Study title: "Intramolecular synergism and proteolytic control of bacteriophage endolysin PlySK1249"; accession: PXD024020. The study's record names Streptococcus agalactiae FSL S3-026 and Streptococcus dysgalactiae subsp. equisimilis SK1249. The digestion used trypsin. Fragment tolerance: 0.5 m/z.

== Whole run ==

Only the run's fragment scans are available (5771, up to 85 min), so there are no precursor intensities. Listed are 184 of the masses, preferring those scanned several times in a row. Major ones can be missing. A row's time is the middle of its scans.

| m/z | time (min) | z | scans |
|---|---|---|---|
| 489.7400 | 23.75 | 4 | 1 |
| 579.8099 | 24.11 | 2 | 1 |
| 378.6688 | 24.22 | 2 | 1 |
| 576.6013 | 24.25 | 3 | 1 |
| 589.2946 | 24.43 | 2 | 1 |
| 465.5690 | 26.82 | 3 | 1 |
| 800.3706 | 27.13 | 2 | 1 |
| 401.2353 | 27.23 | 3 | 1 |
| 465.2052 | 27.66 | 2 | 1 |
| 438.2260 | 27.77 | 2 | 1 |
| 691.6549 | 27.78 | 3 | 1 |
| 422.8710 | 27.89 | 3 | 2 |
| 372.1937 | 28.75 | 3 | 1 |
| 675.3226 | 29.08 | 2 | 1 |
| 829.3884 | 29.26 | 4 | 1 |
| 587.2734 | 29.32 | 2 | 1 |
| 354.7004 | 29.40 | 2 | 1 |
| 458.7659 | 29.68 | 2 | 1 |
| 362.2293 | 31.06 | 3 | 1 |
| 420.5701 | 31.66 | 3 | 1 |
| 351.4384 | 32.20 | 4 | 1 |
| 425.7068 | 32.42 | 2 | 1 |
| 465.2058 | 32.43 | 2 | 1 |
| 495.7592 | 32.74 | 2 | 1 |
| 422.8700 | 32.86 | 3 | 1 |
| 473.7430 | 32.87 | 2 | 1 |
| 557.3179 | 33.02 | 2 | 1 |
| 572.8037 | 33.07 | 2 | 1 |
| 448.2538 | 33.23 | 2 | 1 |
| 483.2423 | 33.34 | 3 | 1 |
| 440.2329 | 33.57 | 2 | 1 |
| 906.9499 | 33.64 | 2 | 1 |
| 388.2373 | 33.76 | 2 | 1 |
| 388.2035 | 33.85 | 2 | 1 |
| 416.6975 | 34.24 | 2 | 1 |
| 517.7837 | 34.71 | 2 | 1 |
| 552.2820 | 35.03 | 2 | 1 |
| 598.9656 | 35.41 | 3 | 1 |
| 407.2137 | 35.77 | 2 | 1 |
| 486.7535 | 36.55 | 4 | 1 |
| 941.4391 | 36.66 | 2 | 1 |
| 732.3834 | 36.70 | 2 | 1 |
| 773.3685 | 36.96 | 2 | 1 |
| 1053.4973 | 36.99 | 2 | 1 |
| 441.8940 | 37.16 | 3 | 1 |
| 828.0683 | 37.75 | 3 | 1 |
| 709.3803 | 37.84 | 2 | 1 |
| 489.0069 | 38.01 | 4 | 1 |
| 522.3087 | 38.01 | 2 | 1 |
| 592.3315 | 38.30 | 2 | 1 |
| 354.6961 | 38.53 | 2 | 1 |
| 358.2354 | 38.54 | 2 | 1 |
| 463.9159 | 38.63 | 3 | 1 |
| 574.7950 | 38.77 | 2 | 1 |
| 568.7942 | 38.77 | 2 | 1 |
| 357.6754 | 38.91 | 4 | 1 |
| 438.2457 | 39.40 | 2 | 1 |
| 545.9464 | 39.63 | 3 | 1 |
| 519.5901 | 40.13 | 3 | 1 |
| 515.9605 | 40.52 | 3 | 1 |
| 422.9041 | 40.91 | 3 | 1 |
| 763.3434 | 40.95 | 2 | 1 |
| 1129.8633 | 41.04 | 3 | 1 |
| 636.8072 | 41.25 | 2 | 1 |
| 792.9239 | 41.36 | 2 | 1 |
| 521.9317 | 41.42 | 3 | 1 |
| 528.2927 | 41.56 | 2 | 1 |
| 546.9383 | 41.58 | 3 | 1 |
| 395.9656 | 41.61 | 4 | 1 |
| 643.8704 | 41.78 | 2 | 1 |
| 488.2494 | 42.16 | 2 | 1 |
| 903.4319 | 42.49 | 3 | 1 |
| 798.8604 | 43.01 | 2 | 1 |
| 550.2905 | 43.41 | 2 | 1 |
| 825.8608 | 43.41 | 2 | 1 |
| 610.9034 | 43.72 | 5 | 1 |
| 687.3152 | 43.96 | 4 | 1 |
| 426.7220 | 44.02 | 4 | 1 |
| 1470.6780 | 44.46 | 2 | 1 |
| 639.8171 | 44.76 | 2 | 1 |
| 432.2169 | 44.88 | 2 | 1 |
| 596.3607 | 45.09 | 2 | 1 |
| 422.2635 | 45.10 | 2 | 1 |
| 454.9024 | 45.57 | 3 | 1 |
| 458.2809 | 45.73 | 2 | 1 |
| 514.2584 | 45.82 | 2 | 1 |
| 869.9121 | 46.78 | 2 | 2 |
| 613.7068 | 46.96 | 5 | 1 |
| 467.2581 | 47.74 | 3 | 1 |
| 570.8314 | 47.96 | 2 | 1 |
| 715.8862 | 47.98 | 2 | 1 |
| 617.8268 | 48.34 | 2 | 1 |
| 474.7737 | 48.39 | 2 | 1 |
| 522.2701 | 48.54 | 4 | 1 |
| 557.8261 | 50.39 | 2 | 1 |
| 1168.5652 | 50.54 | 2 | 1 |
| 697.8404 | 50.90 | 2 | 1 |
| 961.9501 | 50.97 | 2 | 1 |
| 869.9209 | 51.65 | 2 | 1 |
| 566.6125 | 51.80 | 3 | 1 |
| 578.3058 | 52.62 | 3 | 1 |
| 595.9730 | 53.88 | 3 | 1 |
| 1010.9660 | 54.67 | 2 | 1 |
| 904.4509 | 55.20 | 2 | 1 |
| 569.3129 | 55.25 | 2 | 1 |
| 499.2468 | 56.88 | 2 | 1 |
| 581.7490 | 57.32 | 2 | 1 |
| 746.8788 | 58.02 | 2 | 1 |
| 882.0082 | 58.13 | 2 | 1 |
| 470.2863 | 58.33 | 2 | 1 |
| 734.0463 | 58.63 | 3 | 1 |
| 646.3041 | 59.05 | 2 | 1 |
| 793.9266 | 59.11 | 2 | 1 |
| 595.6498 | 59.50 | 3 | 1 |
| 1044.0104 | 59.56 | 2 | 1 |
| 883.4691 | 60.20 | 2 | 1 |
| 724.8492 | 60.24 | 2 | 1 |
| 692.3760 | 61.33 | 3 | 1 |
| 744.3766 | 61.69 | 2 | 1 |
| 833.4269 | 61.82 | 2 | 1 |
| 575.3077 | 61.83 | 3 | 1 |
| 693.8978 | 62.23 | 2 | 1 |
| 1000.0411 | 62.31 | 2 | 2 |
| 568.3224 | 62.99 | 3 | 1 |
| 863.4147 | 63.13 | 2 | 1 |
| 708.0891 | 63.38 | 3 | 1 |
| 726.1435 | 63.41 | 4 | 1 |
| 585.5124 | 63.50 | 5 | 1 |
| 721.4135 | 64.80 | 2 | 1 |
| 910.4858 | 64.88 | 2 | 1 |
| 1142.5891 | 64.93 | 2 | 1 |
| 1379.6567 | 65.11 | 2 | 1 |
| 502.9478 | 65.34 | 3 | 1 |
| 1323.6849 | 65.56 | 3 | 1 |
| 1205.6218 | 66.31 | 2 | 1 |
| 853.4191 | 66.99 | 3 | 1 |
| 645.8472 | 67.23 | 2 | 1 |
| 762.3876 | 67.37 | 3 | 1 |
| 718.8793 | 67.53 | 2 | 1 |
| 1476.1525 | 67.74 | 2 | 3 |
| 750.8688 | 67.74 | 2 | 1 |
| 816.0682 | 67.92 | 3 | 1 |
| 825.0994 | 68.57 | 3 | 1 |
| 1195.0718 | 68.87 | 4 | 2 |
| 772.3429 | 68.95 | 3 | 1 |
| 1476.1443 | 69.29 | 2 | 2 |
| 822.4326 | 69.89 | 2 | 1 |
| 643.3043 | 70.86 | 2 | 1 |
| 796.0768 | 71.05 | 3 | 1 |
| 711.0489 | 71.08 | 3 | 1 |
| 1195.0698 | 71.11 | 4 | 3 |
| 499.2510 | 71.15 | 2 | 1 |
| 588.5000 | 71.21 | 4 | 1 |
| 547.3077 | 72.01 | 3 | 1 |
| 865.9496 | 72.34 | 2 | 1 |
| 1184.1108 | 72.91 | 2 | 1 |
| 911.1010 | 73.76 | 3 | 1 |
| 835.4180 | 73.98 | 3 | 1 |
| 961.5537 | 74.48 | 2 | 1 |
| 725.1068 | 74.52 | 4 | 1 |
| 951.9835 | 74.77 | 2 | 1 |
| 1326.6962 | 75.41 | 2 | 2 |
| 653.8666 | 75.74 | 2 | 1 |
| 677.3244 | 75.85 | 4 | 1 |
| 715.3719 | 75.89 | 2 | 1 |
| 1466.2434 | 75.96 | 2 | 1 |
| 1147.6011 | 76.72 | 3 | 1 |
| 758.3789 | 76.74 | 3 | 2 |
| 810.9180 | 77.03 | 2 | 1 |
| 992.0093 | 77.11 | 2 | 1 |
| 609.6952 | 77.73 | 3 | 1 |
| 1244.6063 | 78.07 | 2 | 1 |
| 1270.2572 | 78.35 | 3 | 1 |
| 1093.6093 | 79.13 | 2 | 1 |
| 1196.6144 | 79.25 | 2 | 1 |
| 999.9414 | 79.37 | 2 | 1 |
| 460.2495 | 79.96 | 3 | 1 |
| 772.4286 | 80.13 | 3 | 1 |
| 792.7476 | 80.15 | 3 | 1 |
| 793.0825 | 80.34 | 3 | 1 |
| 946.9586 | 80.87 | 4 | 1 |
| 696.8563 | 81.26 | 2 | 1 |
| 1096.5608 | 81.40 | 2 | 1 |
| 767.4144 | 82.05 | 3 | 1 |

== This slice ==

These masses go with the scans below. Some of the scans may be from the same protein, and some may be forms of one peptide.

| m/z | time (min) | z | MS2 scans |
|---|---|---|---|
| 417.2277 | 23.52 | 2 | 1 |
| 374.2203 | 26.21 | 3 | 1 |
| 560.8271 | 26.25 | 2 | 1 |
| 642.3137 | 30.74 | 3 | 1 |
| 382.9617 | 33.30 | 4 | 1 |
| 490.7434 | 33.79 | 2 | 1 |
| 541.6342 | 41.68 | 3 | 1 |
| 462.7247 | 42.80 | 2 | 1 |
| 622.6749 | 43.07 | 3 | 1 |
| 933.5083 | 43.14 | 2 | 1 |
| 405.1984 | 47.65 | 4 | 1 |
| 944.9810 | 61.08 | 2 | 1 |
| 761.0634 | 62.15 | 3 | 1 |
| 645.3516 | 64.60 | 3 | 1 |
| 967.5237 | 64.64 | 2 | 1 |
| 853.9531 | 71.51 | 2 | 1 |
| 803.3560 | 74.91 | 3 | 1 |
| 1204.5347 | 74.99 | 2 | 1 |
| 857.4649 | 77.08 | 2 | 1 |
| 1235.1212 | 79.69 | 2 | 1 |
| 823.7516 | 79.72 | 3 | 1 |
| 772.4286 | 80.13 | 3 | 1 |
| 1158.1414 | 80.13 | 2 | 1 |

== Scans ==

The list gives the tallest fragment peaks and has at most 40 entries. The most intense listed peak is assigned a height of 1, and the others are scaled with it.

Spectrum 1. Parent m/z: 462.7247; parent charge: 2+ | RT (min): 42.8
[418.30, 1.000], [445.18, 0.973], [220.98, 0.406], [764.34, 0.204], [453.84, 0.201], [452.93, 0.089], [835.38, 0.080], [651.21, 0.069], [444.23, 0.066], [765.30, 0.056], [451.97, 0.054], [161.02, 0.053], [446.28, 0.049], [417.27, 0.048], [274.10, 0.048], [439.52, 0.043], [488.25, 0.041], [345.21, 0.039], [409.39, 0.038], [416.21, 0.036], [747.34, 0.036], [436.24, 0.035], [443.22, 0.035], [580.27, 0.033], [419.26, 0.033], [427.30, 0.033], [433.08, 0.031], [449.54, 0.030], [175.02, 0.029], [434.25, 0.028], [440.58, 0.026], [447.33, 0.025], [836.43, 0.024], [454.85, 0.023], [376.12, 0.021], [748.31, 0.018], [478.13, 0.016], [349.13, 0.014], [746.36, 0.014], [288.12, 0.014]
Peaks accounted for:
ion	m/z
y2	161.02
y3	274.10
y4	345.21
b4	417.27
p-H2O++	453.84
b5	580.27
b6	651.21
b7-H2O	746.36
b7-NH3	747.34
b7-NH3 13C	748.31
b7	764.34
b7 13C	765.30
b8	835.38
b8 13C	836.43
Proposed peptide: NTNSYALAA (prob. 0.99)
From: Proteolysis tag peptide encoded by tmRNA Strep_agala_2603VR (tmRNA Strep_agala_NEM316, V6BL79)

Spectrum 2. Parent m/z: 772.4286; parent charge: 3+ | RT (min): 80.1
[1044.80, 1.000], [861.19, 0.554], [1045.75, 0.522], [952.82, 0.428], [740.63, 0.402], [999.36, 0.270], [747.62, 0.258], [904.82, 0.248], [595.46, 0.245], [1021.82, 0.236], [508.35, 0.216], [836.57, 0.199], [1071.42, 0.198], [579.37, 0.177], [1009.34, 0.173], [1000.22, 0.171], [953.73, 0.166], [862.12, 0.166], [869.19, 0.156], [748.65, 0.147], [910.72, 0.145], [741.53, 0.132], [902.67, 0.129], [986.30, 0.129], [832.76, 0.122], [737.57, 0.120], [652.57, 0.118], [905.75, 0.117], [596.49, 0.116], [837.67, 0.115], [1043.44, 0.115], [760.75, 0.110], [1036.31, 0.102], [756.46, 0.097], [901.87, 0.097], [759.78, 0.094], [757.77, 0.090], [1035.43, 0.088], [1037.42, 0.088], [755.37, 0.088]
Peaks accounted for:
ion	m/z
y4	508.35
y5	579.37
b6	595.46
b6 13C	596.49
b7	652.57
y13++	740.63
b8-H2O	747.62
b8-H2O 13C	748.65
y15++	832.76
b9	836.57
b9 13C	837.67
y16++	861.19
b17++	869.19
b18++	904.82
y17++	910.72
b19++	986.30
b20++	1021.82
b21++	1071.42
Proposed peptide: GLVLLVGIAPEDTTEDIAYAVR (prob. 0.90)
From: D-aminoacyl-tRNA deacylase (dtd, P63997)

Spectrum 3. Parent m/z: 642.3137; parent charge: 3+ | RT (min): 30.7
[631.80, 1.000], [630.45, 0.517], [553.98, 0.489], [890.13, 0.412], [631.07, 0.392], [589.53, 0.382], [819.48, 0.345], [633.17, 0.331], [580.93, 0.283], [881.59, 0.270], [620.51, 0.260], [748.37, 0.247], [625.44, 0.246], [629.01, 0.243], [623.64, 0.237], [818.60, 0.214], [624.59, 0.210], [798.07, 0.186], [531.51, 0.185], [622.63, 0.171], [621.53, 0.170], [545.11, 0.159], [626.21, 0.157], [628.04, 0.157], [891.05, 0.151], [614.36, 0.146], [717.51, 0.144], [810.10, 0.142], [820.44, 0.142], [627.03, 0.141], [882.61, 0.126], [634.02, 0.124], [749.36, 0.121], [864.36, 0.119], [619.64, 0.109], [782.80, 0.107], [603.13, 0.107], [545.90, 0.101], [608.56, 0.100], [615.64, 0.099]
Peaks accounted for: no assignments
Proposed peptide: unassigned

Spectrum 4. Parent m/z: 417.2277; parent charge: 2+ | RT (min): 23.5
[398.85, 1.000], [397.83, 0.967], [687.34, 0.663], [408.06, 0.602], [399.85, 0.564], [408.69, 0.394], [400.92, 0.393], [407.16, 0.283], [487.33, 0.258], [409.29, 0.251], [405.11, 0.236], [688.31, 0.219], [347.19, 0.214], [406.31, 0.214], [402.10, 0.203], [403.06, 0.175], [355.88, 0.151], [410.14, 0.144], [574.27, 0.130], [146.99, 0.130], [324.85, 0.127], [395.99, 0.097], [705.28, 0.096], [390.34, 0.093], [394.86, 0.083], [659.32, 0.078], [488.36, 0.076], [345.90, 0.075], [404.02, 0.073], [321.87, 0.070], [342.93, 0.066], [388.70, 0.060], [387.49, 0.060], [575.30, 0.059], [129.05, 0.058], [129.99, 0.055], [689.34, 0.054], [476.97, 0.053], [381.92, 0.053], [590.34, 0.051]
Peaks accounted for: no assignments
Proposed peptide: no confident match

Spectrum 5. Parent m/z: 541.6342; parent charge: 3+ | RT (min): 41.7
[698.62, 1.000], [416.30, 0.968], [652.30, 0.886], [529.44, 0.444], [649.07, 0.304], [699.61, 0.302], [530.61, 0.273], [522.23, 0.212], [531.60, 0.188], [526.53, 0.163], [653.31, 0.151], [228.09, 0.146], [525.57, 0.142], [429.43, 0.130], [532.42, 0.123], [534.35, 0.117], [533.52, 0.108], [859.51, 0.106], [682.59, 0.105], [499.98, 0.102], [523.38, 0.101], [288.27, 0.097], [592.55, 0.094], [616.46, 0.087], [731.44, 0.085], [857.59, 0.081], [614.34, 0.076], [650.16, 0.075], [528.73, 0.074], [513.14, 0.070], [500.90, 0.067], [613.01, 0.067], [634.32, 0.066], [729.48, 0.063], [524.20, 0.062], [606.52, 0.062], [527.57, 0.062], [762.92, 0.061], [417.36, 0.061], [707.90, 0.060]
Peaks accounted for:
ion	m/z
b2	228.09
y11++	592.55
b6-H2O	606.52
y12++	649.07
b13++	682.59
y13++	698.62
Proposed peptide: VQVLLASHQGNTDLK (prob. 0.55)
From: Protein G-related albumin-binding (GA) module domain-containing protein (NCTC8181_00114, R4Z9R5), if the peptide is right

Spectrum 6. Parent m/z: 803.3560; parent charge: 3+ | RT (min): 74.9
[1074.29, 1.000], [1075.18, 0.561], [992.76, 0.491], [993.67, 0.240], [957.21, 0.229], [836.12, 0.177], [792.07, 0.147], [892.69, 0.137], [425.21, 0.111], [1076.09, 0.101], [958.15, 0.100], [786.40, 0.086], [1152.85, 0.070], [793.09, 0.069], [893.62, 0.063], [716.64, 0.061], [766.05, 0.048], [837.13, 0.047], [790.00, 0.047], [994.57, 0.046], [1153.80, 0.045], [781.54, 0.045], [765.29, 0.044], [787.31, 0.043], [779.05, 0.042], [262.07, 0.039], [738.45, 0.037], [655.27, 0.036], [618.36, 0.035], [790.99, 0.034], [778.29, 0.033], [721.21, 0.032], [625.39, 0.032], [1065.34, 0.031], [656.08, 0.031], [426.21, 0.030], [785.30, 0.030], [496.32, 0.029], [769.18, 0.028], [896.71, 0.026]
Peaks accounted for:
ion	m/z
b3	425.21
b3 13C	426.21
b4	496.32
y5	618.36
b5	625.39
y10++	655.27
b6	738.45
y12++	778.29
y6	781.54
y13++	836.12
y14++	892.69
y15++	957.21
y16++	992.76
y17++ or b17++	1074.29
Proposed peptide: NFYAELDDMYEHVYLNESR (prob. 0.99)
From: Protein G-related albumin-binding (GA) module domain-containing protein (NCTC8181_00114, R4Z9R5)

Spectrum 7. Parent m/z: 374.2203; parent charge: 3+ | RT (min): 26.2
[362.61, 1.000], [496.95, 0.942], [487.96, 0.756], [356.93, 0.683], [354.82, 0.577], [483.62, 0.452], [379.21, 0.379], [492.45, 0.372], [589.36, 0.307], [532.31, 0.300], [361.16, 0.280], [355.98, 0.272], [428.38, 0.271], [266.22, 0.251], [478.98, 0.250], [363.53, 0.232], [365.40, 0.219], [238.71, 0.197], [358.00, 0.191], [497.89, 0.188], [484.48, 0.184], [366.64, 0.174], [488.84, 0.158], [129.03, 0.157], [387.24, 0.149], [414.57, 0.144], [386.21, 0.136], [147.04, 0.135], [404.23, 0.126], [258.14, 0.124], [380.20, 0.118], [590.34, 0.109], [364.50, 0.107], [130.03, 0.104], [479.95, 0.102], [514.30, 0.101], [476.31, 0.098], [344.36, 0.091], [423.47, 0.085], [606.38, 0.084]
Peaks accounted for:
ion	m/z
y1	147.04
b4++	238.71
b2	266.22
b3-H2O	361.16
b3	379.21
b3 13C	380.20
y3-H2O	386.21
y3-NH3	387.24
y3	404.23
b7++	423.47
y7++	428.38
b4	476.31
b8++	487.96
y8++	492.45
y4	532.31
b5	589.36
b5 13C	590.34
Proposed peptide: HQLPLKQEK (prob. 0.99)
From: Protein G-related albumin-binding (GA) module domain-containing protein (NCTC8181_00114, R4Z9R5)

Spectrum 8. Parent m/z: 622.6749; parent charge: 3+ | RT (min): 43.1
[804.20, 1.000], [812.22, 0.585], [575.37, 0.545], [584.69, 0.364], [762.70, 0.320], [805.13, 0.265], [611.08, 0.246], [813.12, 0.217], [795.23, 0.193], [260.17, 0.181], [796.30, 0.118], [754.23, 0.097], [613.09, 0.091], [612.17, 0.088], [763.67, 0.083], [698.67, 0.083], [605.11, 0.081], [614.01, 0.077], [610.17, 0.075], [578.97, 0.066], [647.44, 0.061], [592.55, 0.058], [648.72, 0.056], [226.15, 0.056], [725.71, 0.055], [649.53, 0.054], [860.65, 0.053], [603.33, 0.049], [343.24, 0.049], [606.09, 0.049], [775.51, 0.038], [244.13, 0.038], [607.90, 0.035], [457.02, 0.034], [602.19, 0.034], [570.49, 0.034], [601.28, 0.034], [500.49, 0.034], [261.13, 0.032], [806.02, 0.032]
Peaks accounted for:
ion	m/z
b2-H2O	226.15
b2	244.13
y2	260.17
b3	343.24
y8++	457.02
y9++	500.49
b5	570.49
y16+++	584.69
y11++	592.55
y6	647.44
y13++	698.67
y14++	762.70
y7	775.51
b15-H2O++ or b15-NH3++	795.23
b15++	804.20
y15++	812.22
b16++	860.65
Proposed peptide: DKVQVLLASHQGNTDLK (prob. 0.99)
From: Protein G-related albumin-binding (GA) module domain-containing protein (NCTC8181_00114, R4Z9R5)

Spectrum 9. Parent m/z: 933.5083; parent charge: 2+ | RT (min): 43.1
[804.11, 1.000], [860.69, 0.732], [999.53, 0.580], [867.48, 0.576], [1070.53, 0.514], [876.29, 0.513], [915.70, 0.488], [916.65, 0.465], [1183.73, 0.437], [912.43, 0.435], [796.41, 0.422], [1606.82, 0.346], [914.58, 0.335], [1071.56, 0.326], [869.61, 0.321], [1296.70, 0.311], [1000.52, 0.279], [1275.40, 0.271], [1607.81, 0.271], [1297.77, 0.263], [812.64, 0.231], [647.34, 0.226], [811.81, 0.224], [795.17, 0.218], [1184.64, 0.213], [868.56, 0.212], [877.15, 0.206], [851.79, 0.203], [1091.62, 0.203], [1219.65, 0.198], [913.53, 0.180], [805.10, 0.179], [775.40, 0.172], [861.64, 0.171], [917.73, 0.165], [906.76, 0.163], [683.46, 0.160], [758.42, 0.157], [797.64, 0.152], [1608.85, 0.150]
Same neutral mass as scan 8, in a different charge state and at about the same time. Shared peaks include that scan's b15++, b16++, y6, y7 and y15++.
Peaks accounted for:
ion	m/z
y6	647.34
b6	683.46
y7-NH3	758.42
y7	775.40
b7	796.41
b15++	804.11
y15++	811.81
b16++	860.69
b8	867.48
b8 13C	868.56
y16++	876.29
y8	912.43
y8 13C	913.53
y9	999.53
y9 13C	1000.52
y10	1070.53
y10 13C	1071.56
b10	1091.62
y11	1183.73
y11 13C	1184.64
b11	1219.65
y12	1296.70
y12 13C	1297.77
b15	1606.82
b15 13C	1607.81
Proposed peptide: DKVQVLLASHQGNTDLK (prob. 0.99)
From: Protein G-related albumin-binding (GA) module domain-containing protein (NCTC8181_00114, R4Z9R5)

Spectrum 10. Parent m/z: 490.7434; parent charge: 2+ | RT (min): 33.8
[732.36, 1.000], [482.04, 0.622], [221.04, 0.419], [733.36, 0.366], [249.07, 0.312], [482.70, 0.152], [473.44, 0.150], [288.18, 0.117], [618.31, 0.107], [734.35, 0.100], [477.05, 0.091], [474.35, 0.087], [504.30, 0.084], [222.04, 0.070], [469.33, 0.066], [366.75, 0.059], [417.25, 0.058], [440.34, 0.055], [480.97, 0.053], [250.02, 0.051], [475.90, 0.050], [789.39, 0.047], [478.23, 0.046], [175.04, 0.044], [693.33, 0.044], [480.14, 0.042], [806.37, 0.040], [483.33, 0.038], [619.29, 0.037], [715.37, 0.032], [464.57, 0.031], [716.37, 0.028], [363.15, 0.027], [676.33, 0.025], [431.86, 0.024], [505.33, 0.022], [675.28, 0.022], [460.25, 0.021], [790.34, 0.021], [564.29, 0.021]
Peaks accounted for:
ion	m/z
y1	175.04
a2	221.04
b2	249.07
y2	288.18
b3	363.15
y6++	366.75
y3	417.25
y7++	440.34
b4-NH3	460.25
b4	477.05
p-H2O++	482.04
p-NH3++	482.70
y4	504.30
y4 13C	505.33
b5	564.29
y5	618.31
y5 13C	619.29
b6-H2O	675.28
b6-NH3	676.33
b6	693.33
y6-NH3	715.37
y6	732.36
y6 13C	733.36
b7-NH3	789.39
b7-NH3 13C	790.34
b7	806.37
Proposed peptide: TFNNSEIR (prob. 0.99)
From: Protein G-related albumin-binding (GA) module domain-containing protein (NCTC8181_00114, R4Z9R5)

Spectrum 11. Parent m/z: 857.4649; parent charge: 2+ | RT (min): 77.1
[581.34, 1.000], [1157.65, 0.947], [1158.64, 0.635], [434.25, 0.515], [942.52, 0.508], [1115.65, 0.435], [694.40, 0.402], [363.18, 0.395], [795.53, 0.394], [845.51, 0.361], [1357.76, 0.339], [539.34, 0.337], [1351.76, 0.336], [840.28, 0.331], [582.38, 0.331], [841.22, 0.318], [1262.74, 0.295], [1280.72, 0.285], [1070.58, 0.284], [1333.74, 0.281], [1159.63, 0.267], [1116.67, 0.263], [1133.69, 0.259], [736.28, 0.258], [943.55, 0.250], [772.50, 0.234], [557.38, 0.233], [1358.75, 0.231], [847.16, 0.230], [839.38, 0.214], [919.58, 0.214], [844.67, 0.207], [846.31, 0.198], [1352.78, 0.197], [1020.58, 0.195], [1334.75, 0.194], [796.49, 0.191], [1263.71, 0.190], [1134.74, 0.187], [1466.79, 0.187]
Peaks accounted for:
ion	m/z
y3	363.18
y4	434.25
b6-H2O	539.34
b6	557.38
y5	581.34
y5 13C	582.38
y6	694.40
b8	772.50
y7	795.53
y7 13C	796.49
b9	919.58
y8	942.52
y8 13C	943.55
b10	1020.58
y9	1070.58
b11-H2O	1115.65
b11	1133.69
b11 13C	1134.74
y10	1157.65
y10 13C	1158.64
b12-H2O	1262.74
b12	1280.72
b13-H2O	1333.74
b13	1351.76
b13 13C	1352.78
y12	1357.76
y12 13C	1358.75
b14	1466.79
Proposed peptide: GSVLSISQFTLFADTK (prob. 0.90)
From: D-aminoacyl-tRNA deacylase (dtd, P63997)

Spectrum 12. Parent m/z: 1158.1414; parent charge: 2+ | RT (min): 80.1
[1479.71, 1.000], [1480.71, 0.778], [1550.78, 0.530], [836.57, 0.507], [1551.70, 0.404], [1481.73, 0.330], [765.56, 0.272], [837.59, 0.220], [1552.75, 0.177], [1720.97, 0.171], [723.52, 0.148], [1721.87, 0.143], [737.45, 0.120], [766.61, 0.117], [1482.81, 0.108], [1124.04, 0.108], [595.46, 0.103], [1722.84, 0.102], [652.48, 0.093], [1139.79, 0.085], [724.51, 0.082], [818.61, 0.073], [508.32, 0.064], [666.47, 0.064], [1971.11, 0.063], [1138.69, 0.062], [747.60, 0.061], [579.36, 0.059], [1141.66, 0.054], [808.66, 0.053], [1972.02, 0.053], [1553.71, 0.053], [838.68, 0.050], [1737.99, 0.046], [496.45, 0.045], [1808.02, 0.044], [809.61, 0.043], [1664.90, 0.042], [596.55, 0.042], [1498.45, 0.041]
Same neutral mass as scan 2, in a different charge state and at about the same time. The peaks in common include that scan's b6, b7, b9, y4 and y5.
Peaks accounted for:
ion	m/z
b5	496.45
y4	508.32
y5	579.36
b6	595.46
b6 13C	596.55
b7	652.48
a8	737.45
b8-H2O	747.60
b8	765.56
b8 13C	766.61
a9	808.66
b9-H2O	818.61
b9	836.57
b9 13C	837.59
y10	1138.69
y13	1479.71
y13 13C	1480.71
y14	1550.78
y14 13C	1551.70
y16	1720.97
y16 13C	1721.87
b18	1808.02
b19	1971.11
b19 13C	1972.02
Proposed peptide: GLVLLVGIAPEDTTEDIAYAVR (prob. 0.90)
From: D-aminoacyl-tRNA deacylase (dtd, P63997)

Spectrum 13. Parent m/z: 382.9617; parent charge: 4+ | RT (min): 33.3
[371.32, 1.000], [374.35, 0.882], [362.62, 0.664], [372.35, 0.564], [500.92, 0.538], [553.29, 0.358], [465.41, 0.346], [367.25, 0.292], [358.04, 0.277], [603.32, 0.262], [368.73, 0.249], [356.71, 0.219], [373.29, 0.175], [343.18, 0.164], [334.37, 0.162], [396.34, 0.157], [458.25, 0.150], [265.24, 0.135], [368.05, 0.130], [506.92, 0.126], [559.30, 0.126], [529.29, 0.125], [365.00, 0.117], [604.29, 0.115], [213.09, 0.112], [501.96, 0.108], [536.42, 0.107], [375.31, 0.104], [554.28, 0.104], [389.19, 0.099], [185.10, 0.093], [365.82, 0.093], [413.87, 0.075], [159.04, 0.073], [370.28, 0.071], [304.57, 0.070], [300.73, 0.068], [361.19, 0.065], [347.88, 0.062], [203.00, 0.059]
Peaks accounted for:
ion	m/z
y5++	265.24
y6++	300.73
y3	343.18
y4	458.25
b9++	465.41
b10++	500.92
y5	529.29
b11++	536.42
b5	553.29
b5 13C	554.28
Proposed peptide: KGNRPAFTGAADPVK (prob. 0.90)
From: D-aminoacyl-tRNA deacylase (dtd, P63997)

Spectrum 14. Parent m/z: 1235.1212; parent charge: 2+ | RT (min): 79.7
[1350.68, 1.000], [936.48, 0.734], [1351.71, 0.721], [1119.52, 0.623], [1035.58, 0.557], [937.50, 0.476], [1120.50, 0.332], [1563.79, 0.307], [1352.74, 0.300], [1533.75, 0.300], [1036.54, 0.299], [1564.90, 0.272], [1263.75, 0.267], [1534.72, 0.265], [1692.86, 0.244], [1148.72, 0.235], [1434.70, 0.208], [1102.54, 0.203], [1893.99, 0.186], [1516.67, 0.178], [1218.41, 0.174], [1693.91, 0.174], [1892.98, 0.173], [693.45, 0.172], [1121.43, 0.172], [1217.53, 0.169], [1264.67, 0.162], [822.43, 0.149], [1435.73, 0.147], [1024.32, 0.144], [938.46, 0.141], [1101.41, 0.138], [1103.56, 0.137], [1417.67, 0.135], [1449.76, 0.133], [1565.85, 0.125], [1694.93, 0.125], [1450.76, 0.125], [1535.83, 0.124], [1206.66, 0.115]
Peaks accounted for:
ion	m/z
y6	693.45
y7	822.43
y8	936.48
y8 13C	937.50
y9	1035.58
y9 13C	1036.54
b10-H2O	1101.41
b10-NH3	1102.54
b10-NH3 13C	1103.56
b10	1119.52
b10 13C	1120.50
y10	1148.72
b11	1206.66
y11	1263.75
y11 13C	1264.67
y12	1350.68
y12 13C	1351.71
b13-NH3	1417.67
b13	1434.70
b13 13C	1435.73
y13	1449.76
y13 13C	1450.76
b14-NH3	1516.67
b14	1533.75
b14 13C	1534.72
y14	1563.79
y14 13C	1564.90
y15	1692.86
y15 13C	1693.91
y17	1892.98
y17 13C	1893.99
Proposed peptide: IDNAYSLENVSDIVNEAQALYK (prob. 0.90)
From: Protein G-related albumin-binding (GA) module domain-containing protein (NCTC8181_00114, R4Z9R5)

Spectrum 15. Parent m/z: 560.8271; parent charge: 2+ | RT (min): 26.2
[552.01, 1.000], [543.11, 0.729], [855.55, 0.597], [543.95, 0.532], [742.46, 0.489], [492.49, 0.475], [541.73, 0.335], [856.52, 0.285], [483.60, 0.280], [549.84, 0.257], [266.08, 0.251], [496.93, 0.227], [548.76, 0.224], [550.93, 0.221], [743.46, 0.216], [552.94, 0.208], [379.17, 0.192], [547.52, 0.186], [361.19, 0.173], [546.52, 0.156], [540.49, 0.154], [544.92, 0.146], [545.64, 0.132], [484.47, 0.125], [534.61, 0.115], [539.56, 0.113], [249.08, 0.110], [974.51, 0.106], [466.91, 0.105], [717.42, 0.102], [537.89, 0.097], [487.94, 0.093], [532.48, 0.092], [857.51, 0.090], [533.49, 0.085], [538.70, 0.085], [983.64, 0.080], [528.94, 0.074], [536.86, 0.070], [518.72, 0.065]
Same neutral mass as scan 7, in a different charge state and at about the same time. The peaks in common include scan 7's b2, b3, b8++, y4 and y8++.
Peaks accounted for:
ion	m/z
b2-NH3	249.08
b2	266.08
b3-H2O	361.19
b3	379.17
b8++	487.94
y8++	492.49
y4	532.48
p-H2O++	552.01
b6	717.42
y6	742.46
y6 13C	743.46
y7	855.55
y7 13C	856.52
b8	974.51
y8	983.64
Proposed peptide: HQLPLKQEK (prob. 0.99)
From: Protein G-related albumin-binding (GA) module domain-containing protein (NCTC8181_00114, R4Z9R5)

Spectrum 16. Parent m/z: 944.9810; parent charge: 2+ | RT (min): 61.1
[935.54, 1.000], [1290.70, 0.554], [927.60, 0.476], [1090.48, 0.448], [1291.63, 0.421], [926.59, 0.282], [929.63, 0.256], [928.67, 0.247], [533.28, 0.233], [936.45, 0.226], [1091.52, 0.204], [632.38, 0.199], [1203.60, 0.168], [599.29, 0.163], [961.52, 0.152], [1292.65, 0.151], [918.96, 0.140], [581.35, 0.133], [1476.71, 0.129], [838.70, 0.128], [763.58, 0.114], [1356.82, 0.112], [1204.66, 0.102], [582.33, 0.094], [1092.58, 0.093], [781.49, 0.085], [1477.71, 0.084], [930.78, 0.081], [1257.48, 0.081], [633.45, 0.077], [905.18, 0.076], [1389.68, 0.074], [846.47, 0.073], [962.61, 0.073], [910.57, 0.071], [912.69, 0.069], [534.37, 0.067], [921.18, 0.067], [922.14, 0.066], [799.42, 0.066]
Peaks accounted for:
ion	m/z
y5	533.28
y5 13C	534.37
b6-H2O	581.35
b6	599.29
y6	632.38
y6 13C	633.45
b8-H2O	781.49
b8	799.42
y16++	838.70
y8	846.47
b9-H2O	910.57
p-H2O++	935.54
y9	961.52
y9 13C	962.61
y10	1090.48
y10 13C	1091.52
y11	1203.60
y11 13C	1204.66
b12	1257.48
y12	1290.70
y12 13C	1291.63
b13	1356.82
y13	1389.68
y14	1476.71
y14 13C	1477.71
Proposed peptide: VNQASVSIEDDVVGSIEK (prob. 0.99)
From: D-aminoacyl-tRNA deacylase (dtd, P63997)

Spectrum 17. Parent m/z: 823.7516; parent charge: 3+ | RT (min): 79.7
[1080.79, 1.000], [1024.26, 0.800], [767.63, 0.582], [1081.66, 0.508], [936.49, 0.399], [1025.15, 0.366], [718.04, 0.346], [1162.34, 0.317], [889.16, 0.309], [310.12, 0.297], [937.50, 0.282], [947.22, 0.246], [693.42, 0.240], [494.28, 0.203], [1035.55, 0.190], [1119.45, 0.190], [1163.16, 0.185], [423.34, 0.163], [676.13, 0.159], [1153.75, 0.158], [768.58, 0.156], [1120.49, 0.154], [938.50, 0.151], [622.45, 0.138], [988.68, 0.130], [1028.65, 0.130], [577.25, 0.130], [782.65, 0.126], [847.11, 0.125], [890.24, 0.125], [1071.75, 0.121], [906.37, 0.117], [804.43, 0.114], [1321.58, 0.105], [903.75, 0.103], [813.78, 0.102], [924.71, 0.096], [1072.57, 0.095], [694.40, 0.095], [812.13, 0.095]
The same neutral mass as scan 14, in a different charge state and at about the same time. The peaks in common include that scan's b10, y6, y8 and y9.
Peaks accounted for:
ion	m/z
y2	310.12
y3	423.34
y4	494.28
b5	577.25
y5	622.45
y12++	676.13
y6	693.42
y6 13C	694.40
b13++	718.04
b14++	767.63
y14++	782.65
y7-H2O	804.43
y15++	847.11
b16++	889.16
y16++	903.75
b8	906.37
b17++	924.71
y8	936.49
y8 13C	937.50
y17++	947.22
b18++	988.68
b19++	1024.26
y18++	1028.65
y9	1035.55
b20-H2O++	1071.75
b20++	1080.79
b10	1119.45
b10 13C	1120.49
b21++	1162.34
b12	1321.58
Proposed peptide: IDNAYSLENVSDIVNEAQALYK (prob. 0.90)
From: Protein G-related albumin-binding (GA) module domain-containing protein (NCTC8181_00114, R4Z9R5)

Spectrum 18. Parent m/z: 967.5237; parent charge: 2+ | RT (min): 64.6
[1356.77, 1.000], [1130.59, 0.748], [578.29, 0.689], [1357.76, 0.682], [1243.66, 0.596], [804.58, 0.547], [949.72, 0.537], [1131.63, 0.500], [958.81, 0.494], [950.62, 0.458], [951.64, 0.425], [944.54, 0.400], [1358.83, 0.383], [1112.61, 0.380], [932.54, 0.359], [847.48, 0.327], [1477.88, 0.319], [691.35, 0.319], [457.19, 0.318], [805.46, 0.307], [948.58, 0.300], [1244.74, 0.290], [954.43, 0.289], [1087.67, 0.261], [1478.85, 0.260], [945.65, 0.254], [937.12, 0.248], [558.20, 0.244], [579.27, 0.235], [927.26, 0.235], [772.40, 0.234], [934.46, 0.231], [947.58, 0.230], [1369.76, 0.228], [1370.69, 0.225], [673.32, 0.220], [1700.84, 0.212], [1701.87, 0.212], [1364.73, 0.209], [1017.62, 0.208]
Peaks accounted for:
ion	m/z
b4	457.19
y5	578.29
y5 13C	579.27
y6-H2O	673.32
y6	691.35
y7	804.58
y7 13C	805.46
b7	847.48
p-H2O++	958.81
b9	1017.62
y10	1087.67
b10-H2O	1112.61
b10	1130.59
b10 13C	1131.63
b11	1243.66
b11 13C	1244.74
b12	1356.77
b12 13C	1357.76
y12	1364.73
y13	1477.88
y13 13C	1478.85
b15	1700.84
b15 13C	1701.87
Proposed peptide: ARNDIYNLGILISQESK (prob. 0.99)
From: Protein G-related albumin-binding (GA) module domain-containing protein (NCTC8181_00114, R4Z9R5)

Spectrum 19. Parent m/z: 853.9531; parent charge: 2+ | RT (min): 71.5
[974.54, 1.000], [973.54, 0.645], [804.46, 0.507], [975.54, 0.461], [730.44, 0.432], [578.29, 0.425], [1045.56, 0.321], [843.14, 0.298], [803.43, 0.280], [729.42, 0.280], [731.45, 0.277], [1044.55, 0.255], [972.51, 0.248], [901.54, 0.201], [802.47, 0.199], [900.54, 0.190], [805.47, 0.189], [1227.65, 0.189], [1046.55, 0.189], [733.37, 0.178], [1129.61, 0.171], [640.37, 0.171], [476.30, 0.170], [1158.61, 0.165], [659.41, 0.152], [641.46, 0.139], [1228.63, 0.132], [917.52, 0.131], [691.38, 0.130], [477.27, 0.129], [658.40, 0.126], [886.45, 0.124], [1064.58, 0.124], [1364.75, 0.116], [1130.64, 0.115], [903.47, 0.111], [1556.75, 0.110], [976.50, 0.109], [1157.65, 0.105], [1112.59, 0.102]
Relative to scan 18, this peptide measures about 227.14 Da lighter. Recurring here: that scan's y5, y6, y7 and y12. Moved by the same mass: scan 18's b10 to 903.47 (b8 here), b12 to 1129.61 (b10 here).
Peaks accounted for:
ion	m/z
y5	578.29
y6	691.38
y13-H2O++	730.44
b6	733.37
y7	804.46
y7 13C	805.47
b8-NH3	886.45
y8-NH3	900.54
b8	903.47
y8	917.52
y9	974.54
y9 13C	975.54
b10-NH3	1112.59
b10	1129.61
b10 13C	1130.64
y12	1364.75
Proposed peptide: NDIYNLGILISQESK (prob. 0.90)
From: Protein G-related albumin-binding (GA) module domain-containing protein (NCTC8181_00114, R4Z9R5)

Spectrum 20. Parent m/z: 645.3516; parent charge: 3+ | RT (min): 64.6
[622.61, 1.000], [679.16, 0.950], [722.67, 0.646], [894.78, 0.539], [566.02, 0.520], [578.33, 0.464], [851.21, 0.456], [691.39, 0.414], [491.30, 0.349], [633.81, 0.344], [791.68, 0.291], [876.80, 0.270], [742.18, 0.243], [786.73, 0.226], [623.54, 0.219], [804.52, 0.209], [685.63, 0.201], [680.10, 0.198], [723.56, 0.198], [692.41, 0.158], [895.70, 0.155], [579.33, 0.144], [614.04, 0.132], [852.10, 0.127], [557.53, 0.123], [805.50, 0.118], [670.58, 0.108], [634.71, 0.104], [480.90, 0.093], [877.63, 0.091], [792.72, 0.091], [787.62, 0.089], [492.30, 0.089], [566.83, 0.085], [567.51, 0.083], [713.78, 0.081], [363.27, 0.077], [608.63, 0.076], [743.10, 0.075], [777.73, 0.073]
Same neutral mass as scan 18, at another charge and at about the same time. Shared peaks include scan 18's y5, y6 and y7.
Peaks accounted for:
ion	m/z
y3	363.27
b8++	480.90
y4	491.30
y4 13C	492.30
b10++	566.02
y5	578.33
y5 13C	579.33
b11++	622.61
b12++	679.16
y6	691.39
y6 13C	692.41
b13++	722.67
b14-H2O++	777.73
b14++	786.73
y7	804.52
y7 13C	805.50
b15++	851.21
b16++	894.78
Proposed peptide: ARNDIYNLGILISQESK (prob. 0.99)
From: Protein G-related albumin-binding (GA) module domain-containing protein (NCTC8181_00114, R4Z9R5)

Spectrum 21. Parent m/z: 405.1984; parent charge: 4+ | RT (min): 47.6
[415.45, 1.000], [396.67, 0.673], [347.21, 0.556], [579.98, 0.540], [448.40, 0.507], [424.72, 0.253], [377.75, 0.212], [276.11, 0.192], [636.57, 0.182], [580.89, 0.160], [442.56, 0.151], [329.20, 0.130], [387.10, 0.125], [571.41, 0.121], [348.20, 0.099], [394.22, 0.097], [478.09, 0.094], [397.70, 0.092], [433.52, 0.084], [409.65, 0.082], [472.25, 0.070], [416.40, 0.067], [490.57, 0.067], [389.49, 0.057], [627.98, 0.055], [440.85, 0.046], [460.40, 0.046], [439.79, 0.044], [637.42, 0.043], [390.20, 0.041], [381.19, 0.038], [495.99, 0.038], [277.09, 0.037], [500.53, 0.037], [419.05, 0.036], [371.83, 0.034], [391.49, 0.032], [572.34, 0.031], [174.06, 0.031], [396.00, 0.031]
Peaks accounted for: no assignments
Proposed peptide: not identified

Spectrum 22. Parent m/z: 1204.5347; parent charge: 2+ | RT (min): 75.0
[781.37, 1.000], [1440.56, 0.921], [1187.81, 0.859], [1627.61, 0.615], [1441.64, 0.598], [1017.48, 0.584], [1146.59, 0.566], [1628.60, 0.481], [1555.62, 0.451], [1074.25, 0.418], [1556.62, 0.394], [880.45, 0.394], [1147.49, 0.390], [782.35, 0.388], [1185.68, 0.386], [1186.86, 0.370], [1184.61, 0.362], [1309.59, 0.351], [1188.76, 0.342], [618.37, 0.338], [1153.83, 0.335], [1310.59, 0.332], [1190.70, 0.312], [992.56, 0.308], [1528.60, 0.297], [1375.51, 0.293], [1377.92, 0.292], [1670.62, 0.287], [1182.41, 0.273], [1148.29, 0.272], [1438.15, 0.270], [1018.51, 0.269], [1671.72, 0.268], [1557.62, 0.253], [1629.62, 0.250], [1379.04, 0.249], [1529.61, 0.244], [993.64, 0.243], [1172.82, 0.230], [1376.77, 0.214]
The same neutral mass as scan 6, in a different charge state and at about the same time. Shared peaks include that scan's y5, y6 and y16++.
Peaks accounted for:
ion	m/z
y5	618.37
y6	781.37
y6 13C	782.35
y7	880.45
y16++	992.56
y8	1017.48
y8 13C	1018.51
y17++ or b17++	1074.25
y9	1146.59
y9 13C	1147.49
y10	1309.59
y10 13C	1310.59
y11	1440.56
y11 13C	1441.64
b12	1528.60
b12 13C	1529.61
y12	1555.62
y12 13C	1556.62
b13	1627.61
b13 13C	1628.60
y13	1670.62
y13 13C	1671.72
Proposed peptide: NFYAELDDMYEHVYLNESR (prob. 0.99)
From: Protein G-related albumin-binding (GA) module domain-containing protein (NCTC8181_00114, R4Z9R5)

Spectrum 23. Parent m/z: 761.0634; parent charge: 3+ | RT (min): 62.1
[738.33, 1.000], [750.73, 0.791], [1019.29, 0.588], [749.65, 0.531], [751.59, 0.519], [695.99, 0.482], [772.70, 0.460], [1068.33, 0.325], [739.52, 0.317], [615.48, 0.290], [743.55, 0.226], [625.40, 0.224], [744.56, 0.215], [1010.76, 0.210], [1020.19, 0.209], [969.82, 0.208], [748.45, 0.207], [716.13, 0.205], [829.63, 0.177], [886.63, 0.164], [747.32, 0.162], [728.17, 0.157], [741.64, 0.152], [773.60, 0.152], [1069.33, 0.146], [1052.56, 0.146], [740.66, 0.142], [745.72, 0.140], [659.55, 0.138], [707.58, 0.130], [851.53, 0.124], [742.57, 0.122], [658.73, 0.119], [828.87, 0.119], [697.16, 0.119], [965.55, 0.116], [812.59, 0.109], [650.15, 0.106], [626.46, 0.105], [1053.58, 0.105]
Peaks accounted for:
ion	m/z
b11++	615.48
y5	625.40
b13++	716.13
y6	738.33
y6 13C	739.52
b14++	772.70
y14++	812.59
y7	851.53
b16++	886.63
y8	965.55
y17++	969.82
y18++	1019.29
y9	1052.56
y9 13C	1053.58
b19++	1068.33
Proposed peptide: IMVSNLDKEAQSNLIDSYIK (prob. 0.99)
From: ATP synthase subunit b (atpF, Q8E5V2)

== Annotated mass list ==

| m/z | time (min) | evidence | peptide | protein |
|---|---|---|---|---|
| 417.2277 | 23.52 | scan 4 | unknown | - |
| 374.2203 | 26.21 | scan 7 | HQLPLKQEK | Protein G-related albumin-binding (GA) module domain-containing protein (R4Z9R5) |
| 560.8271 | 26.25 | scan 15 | HQLPLKQEK | Protein G-related albumin-binding (GA) module domain-containing protein (R4Z9R5) |
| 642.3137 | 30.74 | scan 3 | unknown | - |
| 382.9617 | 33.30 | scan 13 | KGNRPAFTGAADPVK | dtd |
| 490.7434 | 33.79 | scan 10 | TFNNSEIR | Protein G-related albumin-binding (GA) module domain-containing protein (R4Z9R5) |
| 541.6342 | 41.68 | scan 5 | VQVLLASHQGNTDLK (uncertain) | Protein G-related albumin-binding (GA) module domain-containing protein (R4Z9R5), if the peptide is right |
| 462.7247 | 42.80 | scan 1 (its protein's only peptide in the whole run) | NTNSYALAA | Proteolysis tag peptide encoded by tmRNA Strep_agala_2603VR (V6BL79) (rests on one peptide) |
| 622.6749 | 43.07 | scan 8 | DKVQVLLASHQGNTDLK | Protein G-related albumin-binding (GA) module domain-containing protein (R4Z9R5) |
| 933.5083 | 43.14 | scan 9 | DKVQVLLASHQGNTDLK | Protein G-related albumin-binding (GA) module domain-containing protein (R4Z9R5) |
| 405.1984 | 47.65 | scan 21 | unknown | - |
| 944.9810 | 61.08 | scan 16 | VNQASVSIEDDVVGSIEK | dtd |
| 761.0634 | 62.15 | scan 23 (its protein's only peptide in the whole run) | IMVSNLDKEAQSNLIDSYIK | atpF (rests on one peptide) |
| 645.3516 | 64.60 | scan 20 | ARNDIYNLGILISQESK | Protein G-related albumin-binding (GA) module domain-containing protein (R4Z9R5) |
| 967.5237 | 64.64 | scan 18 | ARNDIYNLGILISQESK | Protein G-related albumin-binding (GA) module domain-containing protein (R4Z9R5) |
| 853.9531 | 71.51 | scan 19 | NDIYNLGILISQESK | Protein G-related albumin-binding (GA) module domain-containing protein (R4Z9R5) |
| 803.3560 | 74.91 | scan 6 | NFYAELDDMYEHVYLNESR | Protein G-related albumin-binding (GA) module domain-containing protein (R4Z9R5) |
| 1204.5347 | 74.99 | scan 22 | NFYAELDDMYEHVYLNESR | Protein G-related albumin-binding (GA) module domain-containing protein (R4Z9R5) |
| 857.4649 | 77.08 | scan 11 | GSVLSISQFTLFADTK | dtd |
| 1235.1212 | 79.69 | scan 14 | IDNAYSLENVSDIVNEAQALYK | Protein G-related albumin-binding (GA) module domain-containing protein (R4Z9R5) |
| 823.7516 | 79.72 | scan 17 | IDNAYSLENVSDIVNEAQALYK | Protein G-related albumin-binding (GA) module domain-containing protein (R4Z9R5) |
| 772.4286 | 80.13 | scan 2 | GLVLLVGIAPEDTTEDIAYAVR | dtd |
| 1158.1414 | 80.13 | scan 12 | GLVLLVGIAPEDTTEDIAYAVR | dtd |

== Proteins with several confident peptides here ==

- Scans 2, 11, 12, 13 and 16: 4 peptides of D-aminoacyl-tRNA deacylase (dtd, P63997). These scans cover residues 8-47 and 71-101 of its 147 residues.
- Scans 6, 7, 8, 9, 10, 14, 15, 17, 18, 19, 20 and 22: 7 peptides of Protein G-related albumin-binding (GA) module domain-containing protein (NCTC8181_00114, R4Z9R5). These scans cover residues 60-93, 99-120 and 134-169 of its 181 residues. Scan 5 may belong here too.